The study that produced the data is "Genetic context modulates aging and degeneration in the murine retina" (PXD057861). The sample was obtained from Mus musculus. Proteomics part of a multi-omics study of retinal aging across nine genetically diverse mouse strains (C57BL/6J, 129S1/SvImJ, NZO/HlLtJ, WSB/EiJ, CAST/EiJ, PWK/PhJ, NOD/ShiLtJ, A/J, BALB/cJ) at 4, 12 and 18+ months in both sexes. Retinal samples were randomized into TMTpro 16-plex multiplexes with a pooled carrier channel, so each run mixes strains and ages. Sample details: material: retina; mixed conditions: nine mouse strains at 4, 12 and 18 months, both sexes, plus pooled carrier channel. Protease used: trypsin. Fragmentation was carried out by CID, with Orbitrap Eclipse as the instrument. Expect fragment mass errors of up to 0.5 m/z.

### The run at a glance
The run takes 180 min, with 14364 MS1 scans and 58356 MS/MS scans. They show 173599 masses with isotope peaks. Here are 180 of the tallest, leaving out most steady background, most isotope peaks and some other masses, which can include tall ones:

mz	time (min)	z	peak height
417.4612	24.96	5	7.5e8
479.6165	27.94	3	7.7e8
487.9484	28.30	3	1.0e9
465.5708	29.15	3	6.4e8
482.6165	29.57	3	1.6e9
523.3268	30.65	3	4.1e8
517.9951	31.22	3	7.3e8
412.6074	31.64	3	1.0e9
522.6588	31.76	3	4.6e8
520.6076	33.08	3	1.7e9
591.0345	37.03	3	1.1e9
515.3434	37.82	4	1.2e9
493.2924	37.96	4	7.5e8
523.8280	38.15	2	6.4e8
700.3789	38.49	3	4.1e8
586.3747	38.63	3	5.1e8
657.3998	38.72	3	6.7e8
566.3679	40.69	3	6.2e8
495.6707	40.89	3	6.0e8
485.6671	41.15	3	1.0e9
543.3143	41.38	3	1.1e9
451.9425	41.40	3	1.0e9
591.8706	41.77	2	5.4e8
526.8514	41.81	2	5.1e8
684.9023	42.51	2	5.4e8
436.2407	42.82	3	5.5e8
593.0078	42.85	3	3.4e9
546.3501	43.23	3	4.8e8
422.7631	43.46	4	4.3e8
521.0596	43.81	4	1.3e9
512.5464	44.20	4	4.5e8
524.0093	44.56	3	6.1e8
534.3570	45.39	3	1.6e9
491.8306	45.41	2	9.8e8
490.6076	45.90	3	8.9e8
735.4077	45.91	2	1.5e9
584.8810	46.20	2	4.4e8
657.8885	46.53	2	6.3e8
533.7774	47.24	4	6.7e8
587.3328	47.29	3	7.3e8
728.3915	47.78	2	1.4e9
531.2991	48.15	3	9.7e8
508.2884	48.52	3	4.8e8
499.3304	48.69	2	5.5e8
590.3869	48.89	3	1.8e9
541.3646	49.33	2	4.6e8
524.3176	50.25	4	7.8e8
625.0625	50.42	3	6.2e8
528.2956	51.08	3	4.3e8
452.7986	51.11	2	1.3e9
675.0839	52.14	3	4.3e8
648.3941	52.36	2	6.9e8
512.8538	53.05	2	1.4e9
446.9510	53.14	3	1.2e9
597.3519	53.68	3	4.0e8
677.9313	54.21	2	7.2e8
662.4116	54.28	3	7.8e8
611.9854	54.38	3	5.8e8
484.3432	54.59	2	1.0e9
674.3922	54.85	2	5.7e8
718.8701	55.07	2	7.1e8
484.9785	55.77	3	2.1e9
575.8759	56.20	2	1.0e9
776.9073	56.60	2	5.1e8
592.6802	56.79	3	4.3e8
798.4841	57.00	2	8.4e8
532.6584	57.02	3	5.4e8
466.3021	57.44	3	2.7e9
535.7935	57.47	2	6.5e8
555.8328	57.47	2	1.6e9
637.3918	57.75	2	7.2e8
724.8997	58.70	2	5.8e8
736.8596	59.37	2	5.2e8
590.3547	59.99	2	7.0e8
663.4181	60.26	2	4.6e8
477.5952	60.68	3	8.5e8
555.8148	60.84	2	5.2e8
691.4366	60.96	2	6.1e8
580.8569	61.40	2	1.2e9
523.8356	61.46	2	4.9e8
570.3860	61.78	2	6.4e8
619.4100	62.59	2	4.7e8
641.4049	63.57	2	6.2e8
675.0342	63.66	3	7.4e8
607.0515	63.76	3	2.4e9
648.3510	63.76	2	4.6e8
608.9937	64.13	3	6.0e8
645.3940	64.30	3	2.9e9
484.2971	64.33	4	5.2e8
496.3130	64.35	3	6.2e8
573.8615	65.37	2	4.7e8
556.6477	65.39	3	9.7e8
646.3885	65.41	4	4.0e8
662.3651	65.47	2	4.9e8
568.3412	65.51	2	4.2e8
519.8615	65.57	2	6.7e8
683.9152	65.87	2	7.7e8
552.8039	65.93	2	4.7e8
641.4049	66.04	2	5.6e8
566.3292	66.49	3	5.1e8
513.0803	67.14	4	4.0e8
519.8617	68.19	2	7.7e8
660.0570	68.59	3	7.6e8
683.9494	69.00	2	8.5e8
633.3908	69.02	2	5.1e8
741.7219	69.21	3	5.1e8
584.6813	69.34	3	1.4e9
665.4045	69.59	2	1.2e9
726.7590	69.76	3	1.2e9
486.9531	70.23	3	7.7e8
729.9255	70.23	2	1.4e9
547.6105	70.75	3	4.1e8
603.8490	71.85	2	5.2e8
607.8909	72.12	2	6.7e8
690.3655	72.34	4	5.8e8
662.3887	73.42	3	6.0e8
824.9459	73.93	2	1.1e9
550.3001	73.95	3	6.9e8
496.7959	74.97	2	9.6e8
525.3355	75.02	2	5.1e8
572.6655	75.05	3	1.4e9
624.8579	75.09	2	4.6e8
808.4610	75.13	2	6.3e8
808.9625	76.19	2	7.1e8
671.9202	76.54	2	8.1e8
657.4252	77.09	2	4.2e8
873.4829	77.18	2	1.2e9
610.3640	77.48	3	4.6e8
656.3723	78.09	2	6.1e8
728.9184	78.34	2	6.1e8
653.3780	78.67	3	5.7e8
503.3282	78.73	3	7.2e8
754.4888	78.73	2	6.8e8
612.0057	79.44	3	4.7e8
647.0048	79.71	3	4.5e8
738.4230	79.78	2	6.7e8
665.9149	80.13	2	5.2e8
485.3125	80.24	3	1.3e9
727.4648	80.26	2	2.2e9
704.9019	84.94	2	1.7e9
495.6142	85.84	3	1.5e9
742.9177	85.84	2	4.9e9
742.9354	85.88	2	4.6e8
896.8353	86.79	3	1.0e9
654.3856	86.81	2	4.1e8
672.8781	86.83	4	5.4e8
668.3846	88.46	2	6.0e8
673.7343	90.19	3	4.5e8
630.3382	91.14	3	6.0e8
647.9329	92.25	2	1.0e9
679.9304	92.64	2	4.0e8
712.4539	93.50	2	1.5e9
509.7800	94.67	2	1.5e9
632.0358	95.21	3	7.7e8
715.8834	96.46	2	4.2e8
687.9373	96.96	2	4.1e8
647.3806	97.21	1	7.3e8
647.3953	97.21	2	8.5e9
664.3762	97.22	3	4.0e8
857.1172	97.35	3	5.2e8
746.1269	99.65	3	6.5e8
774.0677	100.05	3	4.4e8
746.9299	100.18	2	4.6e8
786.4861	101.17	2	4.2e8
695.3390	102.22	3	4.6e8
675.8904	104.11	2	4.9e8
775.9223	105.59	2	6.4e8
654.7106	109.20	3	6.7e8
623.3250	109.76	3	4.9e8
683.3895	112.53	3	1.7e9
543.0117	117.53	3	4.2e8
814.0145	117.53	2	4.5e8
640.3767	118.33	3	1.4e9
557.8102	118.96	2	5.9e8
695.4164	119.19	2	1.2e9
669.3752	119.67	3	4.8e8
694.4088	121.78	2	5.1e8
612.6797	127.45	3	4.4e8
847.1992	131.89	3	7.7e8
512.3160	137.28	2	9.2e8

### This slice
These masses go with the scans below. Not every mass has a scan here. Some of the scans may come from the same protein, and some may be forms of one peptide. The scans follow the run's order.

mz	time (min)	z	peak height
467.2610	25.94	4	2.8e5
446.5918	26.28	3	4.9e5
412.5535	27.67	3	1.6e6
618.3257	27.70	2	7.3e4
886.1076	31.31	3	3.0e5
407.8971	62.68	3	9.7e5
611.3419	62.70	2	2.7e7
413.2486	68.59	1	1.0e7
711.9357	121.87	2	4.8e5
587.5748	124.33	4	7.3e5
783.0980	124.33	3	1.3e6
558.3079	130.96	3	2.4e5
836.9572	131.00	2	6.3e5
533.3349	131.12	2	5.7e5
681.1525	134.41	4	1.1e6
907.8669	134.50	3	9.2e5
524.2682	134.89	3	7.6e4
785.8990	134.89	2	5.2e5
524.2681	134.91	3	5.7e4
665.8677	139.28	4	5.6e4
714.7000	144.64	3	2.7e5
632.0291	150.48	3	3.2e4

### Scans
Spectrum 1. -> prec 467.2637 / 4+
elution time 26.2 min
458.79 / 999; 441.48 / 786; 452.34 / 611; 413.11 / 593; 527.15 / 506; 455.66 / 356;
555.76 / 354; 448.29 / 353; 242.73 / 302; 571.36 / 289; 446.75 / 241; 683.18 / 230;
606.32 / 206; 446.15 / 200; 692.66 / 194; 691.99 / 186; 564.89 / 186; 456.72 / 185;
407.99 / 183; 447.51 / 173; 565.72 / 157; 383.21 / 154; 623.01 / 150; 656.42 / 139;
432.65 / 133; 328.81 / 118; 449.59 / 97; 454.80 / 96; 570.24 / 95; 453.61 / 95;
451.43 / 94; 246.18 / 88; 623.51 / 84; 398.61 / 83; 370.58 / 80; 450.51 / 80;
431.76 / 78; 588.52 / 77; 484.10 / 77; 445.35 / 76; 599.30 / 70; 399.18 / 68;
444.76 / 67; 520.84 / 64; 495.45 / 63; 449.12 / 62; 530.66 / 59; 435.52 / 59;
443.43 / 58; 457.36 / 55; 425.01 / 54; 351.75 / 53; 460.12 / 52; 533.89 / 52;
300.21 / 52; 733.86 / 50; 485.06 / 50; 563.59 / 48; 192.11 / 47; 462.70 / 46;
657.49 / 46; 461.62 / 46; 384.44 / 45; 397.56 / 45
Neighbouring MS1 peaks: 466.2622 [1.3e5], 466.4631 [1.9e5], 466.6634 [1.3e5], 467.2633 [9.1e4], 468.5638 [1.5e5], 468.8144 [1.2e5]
Interpretation: [+304.2071]-SK[+304.2071]VEGTGDTHAR (prob. 99%)
Peak annotations: y2+ 246.18 | y3+ 383.21 | y4++ 242.73 | y5+ 599.30 | y6+ 656.42 | y6++ 328.81 | y8++ 407.99 | b2++ 413.11 | b4++ 527.15 | b5++ 555.76 | b6++ 606.32 | b8++ 691.99 | b11+++ 564.89 | y6+ 13C 657.49

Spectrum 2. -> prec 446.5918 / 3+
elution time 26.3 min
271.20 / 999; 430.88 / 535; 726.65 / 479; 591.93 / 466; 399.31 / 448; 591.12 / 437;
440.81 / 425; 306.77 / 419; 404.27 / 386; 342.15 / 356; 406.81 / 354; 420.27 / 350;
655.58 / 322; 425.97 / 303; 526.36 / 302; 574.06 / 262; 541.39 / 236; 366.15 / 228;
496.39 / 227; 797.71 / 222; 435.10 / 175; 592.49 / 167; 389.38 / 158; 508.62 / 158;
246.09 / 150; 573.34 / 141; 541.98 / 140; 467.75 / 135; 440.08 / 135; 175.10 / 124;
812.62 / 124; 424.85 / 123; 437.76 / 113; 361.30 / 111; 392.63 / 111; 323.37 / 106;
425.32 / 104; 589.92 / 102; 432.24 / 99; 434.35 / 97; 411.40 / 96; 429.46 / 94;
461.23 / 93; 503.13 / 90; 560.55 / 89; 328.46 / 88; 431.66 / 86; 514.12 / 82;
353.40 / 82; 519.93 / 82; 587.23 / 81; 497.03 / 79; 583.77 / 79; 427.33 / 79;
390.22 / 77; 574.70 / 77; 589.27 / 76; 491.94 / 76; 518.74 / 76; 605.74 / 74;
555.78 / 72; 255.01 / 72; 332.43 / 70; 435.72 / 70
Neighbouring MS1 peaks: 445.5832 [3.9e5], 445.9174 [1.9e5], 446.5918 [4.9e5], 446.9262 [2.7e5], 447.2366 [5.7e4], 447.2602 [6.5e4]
Interpretation: [+304.2071]-VHAAEHTLR (prob. 99%)
Peak annotations: y1+ 175.10 | y3+ 389.38 | y4+ 526.36 | y5+ 655.58 | y5++ 328.46 | y6+ 726.65 | y7+ 797.71 | y7++ 399.31 | y8++ 467.75 | b1+ 404.27 | b2+ 541.39 | b3++ 306.77 | b4++ 342.15 | b5+ 812.62 | b5++ 406.81 | b2++ or y2-NH3+ 271.20 | prec-H2O+++ 440.81

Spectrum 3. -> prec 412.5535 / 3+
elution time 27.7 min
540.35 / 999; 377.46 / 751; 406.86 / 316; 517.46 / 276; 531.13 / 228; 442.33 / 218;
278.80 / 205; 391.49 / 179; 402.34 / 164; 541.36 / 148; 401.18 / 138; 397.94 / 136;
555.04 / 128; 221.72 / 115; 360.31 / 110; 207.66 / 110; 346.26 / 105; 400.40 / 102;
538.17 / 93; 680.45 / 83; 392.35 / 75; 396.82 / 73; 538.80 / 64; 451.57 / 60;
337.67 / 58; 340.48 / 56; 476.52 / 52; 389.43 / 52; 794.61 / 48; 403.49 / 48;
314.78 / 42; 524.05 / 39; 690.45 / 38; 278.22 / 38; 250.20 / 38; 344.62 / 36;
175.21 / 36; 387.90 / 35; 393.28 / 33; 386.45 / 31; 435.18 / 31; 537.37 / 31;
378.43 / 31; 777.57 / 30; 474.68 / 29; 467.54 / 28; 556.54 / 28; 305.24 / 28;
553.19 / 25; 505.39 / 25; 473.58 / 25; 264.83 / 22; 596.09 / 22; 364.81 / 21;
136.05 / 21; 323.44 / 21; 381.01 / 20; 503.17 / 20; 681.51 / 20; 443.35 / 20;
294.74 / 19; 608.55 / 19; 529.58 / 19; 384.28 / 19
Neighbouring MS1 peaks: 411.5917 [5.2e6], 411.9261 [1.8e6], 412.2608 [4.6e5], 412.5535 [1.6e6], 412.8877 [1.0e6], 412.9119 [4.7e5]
Interpretation: [+304.2071]-HNYDNLR (prob. 98%)
Peak annotations: y1+ 175.21 | y3+ 402.34 | y4+ 517.46 | y5+ 680.45 | y6+ 794.61 | y6++ 397.94 | b1+ 442.33 | b1++ 221.72 | b2+ 556.54 | b2++ 278.80 | b3++ 360.31 | prec-H2O+++ 406.86 | Y immonium 136.05 | y3+ 13C 403.49 | b1+ 13C 443.35 | y5+ 13C 681.51

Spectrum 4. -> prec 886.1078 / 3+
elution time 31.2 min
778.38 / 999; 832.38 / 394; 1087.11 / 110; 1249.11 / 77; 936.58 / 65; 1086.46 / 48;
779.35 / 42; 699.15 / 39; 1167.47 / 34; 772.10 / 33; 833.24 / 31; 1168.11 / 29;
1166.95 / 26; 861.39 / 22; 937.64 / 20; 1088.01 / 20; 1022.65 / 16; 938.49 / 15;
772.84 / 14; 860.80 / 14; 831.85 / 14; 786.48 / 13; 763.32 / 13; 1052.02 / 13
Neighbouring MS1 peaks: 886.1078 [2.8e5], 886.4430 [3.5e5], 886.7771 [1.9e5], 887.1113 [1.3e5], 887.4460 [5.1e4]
Interpretation: unassigned

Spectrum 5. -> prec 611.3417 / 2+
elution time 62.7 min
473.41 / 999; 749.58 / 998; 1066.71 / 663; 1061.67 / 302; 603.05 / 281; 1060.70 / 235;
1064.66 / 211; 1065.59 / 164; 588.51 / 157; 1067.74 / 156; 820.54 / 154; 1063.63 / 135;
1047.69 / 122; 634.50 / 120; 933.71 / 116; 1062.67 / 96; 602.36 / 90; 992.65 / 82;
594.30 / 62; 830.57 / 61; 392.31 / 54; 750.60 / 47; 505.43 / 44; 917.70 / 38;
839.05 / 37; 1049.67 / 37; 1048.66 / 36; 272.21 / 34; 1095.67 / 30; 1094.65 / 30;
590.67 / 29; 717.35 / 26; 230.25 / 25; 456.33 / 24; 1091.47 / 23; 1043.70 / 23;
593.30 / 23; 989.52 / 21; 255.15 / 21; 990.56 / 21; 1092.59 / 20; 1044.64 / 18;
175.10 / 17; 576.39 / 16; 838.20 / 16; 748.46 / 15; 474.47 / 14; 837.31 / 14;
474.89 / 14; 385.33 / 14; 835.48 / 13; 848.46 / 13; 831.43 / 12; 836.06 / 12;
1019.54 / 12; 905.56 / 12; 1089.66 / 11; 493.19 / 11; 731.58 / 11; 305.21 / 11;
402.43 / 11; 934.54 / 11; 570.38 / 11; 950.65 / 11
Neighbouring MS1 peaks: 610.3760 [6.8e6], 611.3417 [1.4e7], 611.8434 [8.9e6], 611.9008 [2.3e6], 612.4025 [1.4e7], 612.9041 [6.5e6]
Interpretation: [+304.2071]-SLEDALNR (prob. 99%)
Peak annotations: y4+ 473.41 | y5+ 588.51 | y6+ 717.35 | y7+ 830.57 | b1+ 392.31 | b2+ 505.43 | b3+ 634.50 | b4+ 749.58 | b5+ 820.54 | b6+ 933.71 | b7+ 1047.69 | y2-NH3+ 272.21 | y4-NH3+ 456.33 | prec-H2O++ 602.36 | y4+ 13C 474.47 | b4+ 13C 750.60 | y7+ 13C 831.43 | b6+ 13C 934.54 | b7+ 13C 1048.66

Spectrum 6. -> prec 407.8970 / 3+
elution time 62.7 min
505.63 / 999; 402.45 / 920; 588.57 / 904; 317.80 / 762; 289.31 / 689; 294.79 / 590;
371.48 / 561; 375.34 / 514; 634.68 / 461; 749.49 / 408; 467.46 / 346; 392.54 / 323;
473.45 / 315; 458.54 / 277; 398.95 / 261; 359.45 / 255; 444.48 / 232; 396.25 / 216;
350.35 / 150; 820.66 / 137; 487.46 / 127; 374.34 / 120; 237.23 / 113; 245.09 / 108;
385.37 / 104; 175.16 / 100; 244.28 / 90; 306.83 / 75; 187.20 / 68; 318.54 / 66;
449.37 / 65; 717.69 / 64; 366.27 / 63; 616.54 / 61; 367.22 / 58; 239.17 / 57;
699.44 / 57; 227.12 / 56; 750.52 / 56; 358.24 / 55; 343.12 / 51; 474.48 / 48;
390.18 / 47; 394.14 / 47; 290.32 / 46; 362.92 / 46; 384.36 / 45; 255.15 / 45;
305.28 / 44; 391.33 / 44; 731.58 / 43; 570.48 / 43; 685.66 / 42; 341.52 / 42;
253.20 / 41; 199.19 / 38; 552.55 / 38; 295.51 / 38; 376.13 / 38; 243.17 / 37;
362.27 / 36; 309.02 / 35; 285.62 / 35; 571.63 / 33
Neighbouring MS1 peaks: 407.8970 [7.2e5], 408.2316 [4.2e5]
The same neutral mass as scan 5, in a different charge state and at about the same time. The peaks in common include that scan's b1+, b2+, b3+, b4+, b5+, y4+, y5+ and y6+.
Interpretation: [+304.2071]-SLEDALNR (prob. 99%)
Peak annotations: y1+ 175.16 | y2+ 289.31 | y3+ 402.45 | y4+ 473.45 | y4++ 237.23 | y5+ 588.57 | y5++ 294.79 | y6+ 717.69 | y6++ 359.45 | b1+ 392.54 | b2+ 505.63 | b3+ 634.68 | b4+ 749.49 | b4++ 375.34 | b5+ 820.66 | b6++ 467.46 | y3-NH3+ 385.37 | y6-H2O++ 350.35 | b2-H2O+ 487.46 | b3-H2O+ 616.54 | b6-H2O++ 458.54 | y4+ 13C 474.48 | b4+ 13C 750.52

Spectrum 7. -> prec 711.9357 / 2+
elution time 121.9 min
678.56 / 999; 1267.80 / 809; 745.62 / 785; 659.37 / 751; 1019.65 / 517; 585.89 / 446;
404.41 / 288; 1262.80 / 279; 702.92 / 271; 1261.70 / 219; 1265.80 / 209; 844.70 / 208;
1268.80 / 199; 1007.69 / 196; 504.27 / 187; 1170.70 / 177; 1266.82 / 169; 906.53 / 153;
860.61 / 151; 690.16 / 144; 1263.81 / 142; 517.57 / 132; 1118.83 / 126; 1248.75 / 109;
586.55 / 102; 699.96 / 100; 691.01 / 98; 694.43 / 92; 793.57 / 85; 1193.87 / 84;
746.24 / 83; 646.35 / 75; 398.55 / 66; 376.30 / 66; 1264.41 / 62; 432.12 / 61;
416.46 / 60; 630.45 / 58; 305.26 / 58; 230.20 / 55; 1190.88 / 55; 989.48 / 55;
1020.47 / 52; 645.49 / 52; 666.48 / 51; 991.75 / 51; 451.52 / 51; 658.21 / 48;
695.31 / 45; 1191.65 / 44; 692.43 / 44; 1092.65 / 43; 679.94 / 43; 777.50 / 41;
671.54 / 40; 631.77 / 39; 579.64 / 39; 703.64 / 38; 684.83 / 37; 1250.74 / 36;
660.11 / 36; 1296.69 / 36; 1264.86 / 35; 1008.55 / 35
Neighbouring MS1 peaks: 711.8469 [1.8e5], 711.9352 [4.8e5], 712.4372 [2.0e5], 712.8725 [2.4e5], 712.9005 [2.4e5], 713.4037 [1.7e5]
Interpretation: [+304.2071]-VLLDVFTGVR (prob. 99%)
Peak annotations: y5+ 579.64 | y6+ 678.56 | y7+ 793.57 | y8+ 906.53 | y9+ 1019.65 | b1+ 404.41 | b2+ 517.57 | b3+ 630.45 | b4+ 745.62 | b5+ 844.70 | b6+ 991.75 | b7+ 1092.65 | b9+ 1248.75 | a1+ 376.30 | prec-H2O++ 702.92 | y9+ 13C 1020.47

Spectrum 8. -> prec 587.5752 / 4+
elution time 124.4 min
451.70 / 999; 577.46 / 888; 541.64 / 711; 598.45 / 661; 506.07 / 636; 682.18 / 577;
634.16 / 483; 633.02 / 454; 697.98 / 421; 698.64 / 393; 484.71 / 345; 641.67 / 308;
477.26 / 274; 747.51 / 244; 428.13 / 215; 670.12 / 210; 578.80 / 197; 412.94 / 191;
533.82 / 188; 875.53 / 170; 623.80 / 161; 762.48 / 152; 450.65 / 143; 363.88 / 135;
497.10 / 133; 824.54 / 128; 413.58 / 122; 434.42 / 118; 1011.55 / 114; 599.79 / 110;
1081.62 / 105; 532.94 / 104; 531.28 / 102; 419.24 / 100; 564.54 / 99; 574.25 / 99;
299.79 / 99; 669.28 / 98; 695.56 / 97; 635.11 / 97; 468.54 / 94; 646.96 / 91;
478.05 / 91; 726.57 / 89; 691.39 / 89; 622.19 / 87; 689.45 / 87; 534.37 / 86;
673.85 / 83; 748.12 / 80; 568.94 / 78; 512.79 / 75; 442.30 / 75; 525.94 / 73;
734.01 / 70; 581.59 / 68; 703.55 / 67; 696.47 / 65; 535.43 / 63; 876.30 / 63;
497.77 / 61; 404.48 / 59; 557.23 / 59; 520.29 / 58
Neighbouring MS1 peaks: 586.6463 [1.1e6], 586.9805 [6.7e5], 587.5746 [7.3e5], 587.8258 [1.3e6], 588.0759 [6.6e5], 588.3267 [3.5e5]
Interpretation: [+304.2071]-EFNEEGALSVLQQFK[+304.2071] (prob. 99%)
Peak annotations: y2+ 598.45 | y2++ 299.79 | y3+ 726.57 | y3++ 363.88 | y6++ 533.82 | y7++ 577.46 | y8++ 634.16 | y9++ 669.28 | y10++ 697.98 | y11++ 762.48 | b3+ 695.56 | b4+ 824.54 | b7+ 1081.62 | b7++ 541.64 | b9++ 641.67 | b11++ 747.51 | b10-H2O++ 682.18 | b1+ or y1-NH3+ 434.42

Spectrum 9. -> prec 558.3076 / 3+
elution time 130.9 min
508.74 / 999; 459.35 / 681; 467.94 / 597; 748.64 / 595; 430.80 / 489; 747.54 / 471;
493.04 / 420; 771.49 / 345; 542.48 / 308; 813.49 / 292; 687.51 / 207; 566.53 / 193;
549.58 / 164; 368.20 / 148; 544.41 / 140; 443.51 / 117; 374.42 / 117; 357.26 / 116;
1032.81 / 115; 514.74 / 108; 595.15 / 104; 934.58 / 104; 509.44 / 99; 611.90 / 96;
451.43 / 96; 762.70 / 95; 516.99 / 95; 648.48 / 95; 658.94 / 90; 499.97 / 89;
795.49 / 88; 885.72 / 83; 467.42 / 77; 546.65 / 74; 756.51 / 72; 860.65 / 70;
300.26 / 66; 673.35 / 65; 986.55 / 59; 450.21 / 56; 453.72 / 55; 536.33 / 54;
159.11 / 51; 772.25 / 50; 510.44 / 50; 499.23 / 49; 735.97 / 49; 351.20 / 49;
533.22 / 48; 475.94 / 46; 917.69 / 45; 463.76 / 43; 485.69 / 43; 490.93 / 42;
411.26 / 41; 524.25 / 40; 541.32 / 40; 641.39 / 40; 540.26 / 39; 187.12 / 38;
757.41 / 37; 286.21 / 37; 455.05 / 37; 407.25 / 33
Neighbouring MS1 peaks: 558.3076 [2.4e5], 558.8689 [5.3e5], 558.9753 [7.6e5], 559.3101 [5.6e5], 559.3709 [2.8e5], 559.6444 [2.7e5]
Interpretation: [+304.2071]-LDDVLGDVGQGPAL (prob. 99%)
Peak annotations: y3+ 300.26 | y4+ 357.26 | y6+ 542.48 | y7+ 641.39 | y8+ 756.51 | y9+ 813.49 | b3+ 648.48 | b4+ 747.54 | b4++ 374.42 | b5+ 860.65 | b6+ 917.69 | b6++ 459.35 | b7+ 1032.81 | b7++ 516.99 | b8++ 566.53 | b9++ 595.15 | b10++ 658.94 | b11++ 687.51 | b12++ 735.97 | b13++ 771.49 | y5-H2O+ 467.42 | y9-H2O+ 795.49 | b13-H2O++ 762.70 | y8+ 13C 757.41

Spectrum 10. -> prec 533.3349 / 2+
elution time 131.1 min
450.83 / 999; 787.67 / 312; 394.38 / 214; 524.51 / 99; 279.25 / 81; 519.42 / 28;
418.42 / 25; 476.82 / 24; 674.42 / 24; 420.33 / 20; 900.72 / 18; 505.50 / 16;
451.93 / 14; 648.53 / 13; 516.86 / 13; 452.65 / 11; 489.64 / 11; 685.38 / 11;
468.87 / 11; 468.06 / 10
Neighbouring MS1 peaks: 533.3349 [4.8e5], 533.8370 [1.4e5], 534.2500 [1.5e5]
Interpretation: [+304.2071]-IAGAGLLF (prob. 99%)
Peak annotations: y2+ 279.25 | b1+ 418.42 | b5+ 674.42 | b6+ 787.67 | b7+ 900.72 | prec-H2O++ 524.51

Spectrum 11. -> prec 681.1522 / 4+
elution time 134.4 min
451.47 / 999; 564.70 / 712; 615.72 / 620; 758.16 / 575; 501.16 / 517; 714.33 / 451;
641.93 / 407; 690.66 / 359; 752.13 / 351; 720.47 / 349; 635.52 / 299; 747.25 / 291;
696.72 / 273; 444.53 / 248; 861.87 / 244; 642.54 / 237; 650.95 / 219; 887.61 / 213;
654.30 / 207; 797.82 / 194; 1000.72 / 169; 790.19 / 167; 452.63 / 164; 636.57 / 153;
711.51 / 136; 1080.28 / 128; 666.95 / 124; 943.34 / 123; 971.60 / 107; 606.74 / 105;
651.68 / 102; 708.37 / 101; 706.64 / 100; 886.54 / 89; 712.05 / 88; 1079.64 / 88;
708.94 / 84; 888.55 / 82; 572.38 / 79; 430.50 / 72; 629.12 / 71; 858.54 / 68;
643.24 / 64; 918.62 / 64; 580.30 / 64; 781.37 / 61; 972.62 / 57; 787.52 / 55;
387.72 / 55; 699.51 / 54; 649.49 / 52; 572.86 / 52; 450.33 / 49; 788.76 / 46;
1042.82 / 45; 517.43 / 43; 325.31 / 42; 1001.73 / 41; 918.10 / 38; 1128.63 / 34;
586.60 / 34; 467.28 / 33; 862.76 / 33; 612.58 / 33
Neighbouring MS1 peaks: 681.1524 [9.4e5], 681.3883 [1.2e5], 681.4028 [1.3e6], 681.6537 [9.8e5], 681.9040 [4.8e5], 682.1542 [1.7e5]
Interpretation: [+304.2071]-VLC[+57.0215]PIIQTADYPINLAAIK[+304.2071] (prob. 99%)
Peak annotations: y1+ 451.47 | y3+ 635.52 | y4+ 706.64 | y9++ 654.30 | y10++ 711.51 | y11++ 747.25 | y12++ 797.82 | y13++ 861.87 | y14++ 918.10 | b2+ 517.43 | b5+ 887.61 | b5++ 444.53 | b6+ 1000.72 | b7+ 1128.63 | b9++ 650.95 | b10++ 708.37 | b11++ 790.19 | b17++ 1079.64 | b9-H2O++ 641.93 | b10-H2O++ 699.51 | b14-H2O++ 943.34 | a3+ 649.49 | y1+ 13C 452.63 | y3+ 13C 636.57 | b5+ 13C 888.55 | b6+ 13C 1001.73

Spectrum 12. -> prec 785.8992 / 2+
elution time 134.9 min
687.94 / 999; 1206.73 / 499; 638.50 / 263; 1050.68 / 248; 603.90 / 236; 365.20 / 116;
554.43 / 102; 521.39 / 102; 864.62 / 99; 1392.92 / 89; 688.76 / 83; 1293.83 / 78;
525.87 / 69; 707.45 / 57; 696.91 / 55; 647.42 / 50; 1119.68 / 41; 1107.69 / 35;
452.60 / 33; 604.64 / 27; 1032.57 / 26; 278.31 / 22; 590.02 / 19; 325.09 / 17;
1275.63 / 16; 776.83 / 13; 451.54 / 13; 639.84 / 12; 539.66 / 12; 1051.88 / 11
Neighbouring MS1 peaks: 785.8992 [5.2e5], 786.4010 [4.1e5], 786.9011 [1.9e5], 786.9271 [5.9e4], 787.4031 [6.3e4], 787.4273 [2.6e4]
Interpretation: [+304.2071]-FSPDLWGVSVC[+57.0215] (prob. 99%)
Peak annotations: y2+ 278.31 | y3+ 365.20 | y6+ 707.45 | y9+ 1032.57 | y10+ 1119.68 | b1+ 452.60 | b5+ 864.62 | b6+ 1050.68 | b7+ 1107.69 | b8+ 1206.73 | b9+ 1293.83 | b10+ 1392.92 | y5+ or b2-H2O+ 521.39 | b6+ 13C 1051.88

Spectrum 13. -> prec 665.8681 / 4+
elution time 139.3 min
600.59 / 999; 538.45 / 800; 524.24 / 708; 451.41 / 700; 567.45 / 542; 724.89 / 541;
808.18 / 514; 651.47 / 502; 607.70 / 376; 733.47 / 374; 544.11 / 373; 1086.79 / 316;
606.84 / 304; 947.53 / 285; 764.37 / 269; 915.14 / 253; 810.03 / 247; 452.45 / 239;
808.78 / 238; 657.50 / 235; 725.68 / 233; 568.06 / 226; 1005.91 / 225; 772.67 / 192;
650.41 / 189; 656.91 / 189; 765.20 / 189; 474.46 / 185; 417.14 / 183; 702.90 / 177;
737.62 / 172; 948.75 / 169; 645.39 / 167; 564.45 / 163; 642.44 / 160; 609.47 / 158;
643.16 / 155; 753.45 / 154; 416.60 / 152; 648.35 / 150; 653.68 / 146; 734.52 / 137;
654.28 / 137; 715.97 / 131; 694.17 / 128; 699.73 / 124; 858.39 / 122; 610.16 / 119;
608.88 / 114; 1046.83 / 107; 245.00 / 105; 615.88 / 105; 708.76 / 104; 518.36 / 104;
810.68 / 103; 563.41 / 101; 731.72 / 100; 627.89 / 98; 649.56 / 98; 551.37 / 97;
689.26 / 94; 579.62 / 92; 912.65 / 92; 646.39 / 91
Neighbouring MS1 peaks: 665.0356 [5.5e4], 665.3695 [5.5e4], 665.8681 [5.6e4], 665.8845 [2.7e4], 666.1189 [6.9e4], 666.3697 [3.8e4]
Interpretation: [+304.2071]-LTDVVDVSDEAGLDYLLSK[+304.2071] (prob. 99%)
Peak annotations: y1+ 451.41 | y2+ 538.45 | y3+ 651.47 | y8++ 606.84 | y9++ 642.44 | y12++ 808.18 | y14++ 915.14 | b4+ 733.47 | b6+ 947.53 | b8++ 567.45 | b11++ 724.89 | b12++ 753.45 | b13++ 810.03 | b9-H2O++ 615.88 | b11-H2O++ 715.97 | y1+ 13C 452.45 | b4+ 13C 734.52

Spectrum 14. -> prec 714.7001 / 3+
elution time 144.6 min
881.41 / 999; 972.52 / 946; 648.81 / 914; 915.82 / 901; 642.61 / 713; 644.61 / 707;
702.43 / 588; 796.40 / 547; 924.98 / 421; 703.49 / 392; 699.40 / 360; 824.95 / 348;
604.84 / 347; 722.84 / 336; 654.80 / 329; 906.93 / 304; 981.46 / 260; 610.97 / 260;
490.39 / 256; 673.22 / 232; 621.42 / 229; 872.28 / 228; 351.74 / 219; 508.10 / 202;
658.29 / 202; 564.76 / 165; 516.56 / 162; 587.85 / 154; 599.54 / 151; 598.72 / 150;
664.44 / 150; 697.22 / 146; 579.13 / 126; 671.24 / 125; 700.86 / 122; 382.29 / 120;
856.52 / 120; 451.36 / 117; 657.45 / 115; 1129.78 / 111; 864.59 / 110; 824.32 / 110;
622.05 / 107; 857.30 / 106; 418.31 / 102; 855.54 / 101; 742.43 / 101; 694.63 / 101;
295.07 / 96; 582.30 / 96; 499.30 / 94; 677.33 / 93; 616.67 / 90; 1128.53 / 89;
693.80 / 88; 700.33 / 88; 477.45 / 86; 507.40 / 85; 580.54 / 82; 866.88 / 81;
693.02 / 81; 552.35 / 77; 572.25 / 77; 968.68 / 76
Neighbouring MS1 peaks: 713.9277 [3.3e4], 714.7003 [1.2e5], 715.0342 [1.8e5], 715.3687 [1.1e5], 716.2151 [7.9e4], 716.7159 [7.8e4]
Interpretation: [+304.2071]-ANPDPNTC[+57.0215]LGVFGLSLY (prob. 90%)
Peak annotations: y2+ 295.07 | y3+ 382.29 | y5+ 552.35 | y6+ 699.40 | y8+ 855.54 | y9+ 968.68 | y10+ 1128.53 | b2+ 490.39 | b4+ 702.43 | b8++ 587.85 | b9++ 644.61 | b10++ 673.22 | b11++ 722.84 | b13++ 824.32 | b14++ 881.41 | b15-H2O++ 915.82 | y6+ 13C 700.33

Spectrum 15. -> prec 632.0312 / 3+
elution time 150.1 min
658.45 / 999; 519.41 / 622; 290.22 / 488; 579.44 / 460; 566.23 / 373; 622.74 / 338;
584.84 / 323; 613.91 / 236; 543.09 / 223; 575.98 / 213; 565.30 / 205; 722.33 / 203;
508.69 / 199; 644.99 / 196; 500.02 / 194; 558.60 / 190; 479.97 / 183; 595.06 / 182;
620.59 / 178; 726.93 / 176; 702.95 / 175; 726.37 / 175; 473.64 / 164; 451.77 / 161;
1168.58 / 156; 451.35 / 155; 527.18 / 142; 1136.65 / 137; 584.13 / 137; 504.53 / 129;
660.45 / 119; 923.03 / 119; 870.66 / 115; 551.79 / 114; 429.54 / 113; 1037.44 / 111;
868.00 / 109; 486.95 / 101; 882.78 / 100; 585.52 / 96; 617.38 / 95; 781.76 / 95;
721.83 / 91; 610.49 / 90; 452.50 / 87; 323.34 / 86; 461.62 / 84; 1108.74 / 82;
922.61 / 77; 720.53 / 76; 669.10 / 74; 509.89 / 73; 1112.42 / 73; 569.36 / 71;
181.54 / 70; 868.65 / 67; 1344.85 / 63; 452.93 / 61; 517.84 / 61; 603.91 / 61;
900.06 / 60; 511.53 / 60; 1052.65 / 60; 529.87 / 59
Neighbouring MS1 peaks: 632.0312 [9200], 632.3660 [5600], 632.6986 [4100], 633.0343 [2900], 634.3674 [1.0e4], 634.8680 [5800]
Interpretation: [+304.2071]-FLPFLDMFQK[+304.2071] (prob. 99%)
Peak annotations: y1+ 451.35 | y2+ 579.44 | y2++ 290.22 | y3+ 726.37 | y4++ 429.54 | y5++ 486.95 | y9++ 721.83 | b2+ 565.30 | b5+ 922.61 | b6+ 1037.44 | b6++ 519.41 | b7+ 1168.58 | b7++ 584.84 | b8++ 658.45 | b7-H2O++ 575.98

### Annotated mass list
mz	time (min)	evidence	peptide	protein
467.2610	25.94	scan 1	[+304.2071]-SK[+304.2071]VEGTGDTHAR	Synm
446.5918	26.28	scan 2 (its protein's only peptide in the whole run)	[+304.2071]-VHAAEHTLR	Uba5 (rests on one peptide)
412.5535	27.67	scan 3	[+304.2071]-HNYDNLR	Gls (or a close relative)
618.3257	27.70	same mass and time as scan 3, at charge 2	[+304.2071]-HNYDNLR	Gls (or a close relative)
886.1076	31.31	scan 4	unlabelled	-
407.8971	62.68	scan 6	[+304.2071]-SLEDALNR	Immt
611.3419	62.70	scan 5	[+304.2071]-SLEDALNR	Immt
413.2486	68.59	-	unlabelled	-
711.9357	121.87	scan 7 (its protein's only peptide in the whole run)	[+304.2071]-VLLDVFTGVR	Lig3 (rests on one peptide)
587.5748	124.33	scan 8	[+304.2071]-EFNEEGALSVLQQFK[+304.2071]	Hnrnpr
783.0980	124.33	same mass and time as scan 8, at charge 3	[+304.2071]-EFNEEGALSVLQQFK[+304.2071]	Hnrnpr
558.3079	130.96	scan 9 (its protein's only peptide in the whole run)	[+304.2071]-LDDVLGDVGQGPAL	Sepsecs (rests on one peptide)
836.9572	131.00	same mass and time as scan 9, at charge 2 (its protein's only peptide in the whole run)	[+304.2071]-LDDVLGDVGQGPAL	Sepsecs (rests on one peptide)
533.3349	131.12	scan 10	[+304.2071]-IAGAGLLF	Immt
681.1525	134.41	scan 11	[+304.2071]-VLC[+57.0215]PIIQTADYPINLAAIK[+304.2071]	Clasp2 (or a close relative)
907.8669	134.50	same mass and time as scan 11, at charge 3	[+304.2071]-VLC[+57.0215]PIIQTADYPINLAAIK[+304.2071]	Clasp2 (or a close relative)
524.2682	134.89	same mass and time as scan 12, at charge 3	[+304.2071]-FSPDLWGVSVC[+57.0215]	Gls
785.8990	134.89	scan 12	[+304.2071]-FSPDLWGVSVC[+57.0215]	Gls
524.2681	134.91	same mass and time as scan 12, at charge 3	[+304.2071]-FSPDLWGVSVC[+57.0215]	Gls
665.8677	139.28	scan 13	[+304.2071]-LTDVVDVSDEAGLDYLLSK[+304.2071]	Synm
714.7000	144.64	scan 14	[+304.2071]-ANPDPNTC[+57.0215]LGVFGLSLY	Tra2a
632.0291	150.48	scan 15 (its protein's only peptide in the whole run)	[+304.2071]-FLPFLDMFQK[+304.2071]	Vps35l (rests on one peptide)

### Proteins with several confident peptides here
- Scans 1 and 13: 2 peptides of Synemin (Synm, Q70IV5). These scans cover residues 450-461 and 694-712 of its 1561 residues.
- Scans 3 and 12: 2 peptides of Glutaminase kidney isoform, mitochondrial (Gls, D3Z7P3). These scans cover residues 261-271 and 533-539 of its 674 residues. 1 of the peptides could also come from a close relative.
- Scans 5, 6 and 10: 2 peptides of MICOS complex subunit Mic60 (Immt, Q8CAQ8). These scans cover residues 46-53 and 222-229 of its 757 residues.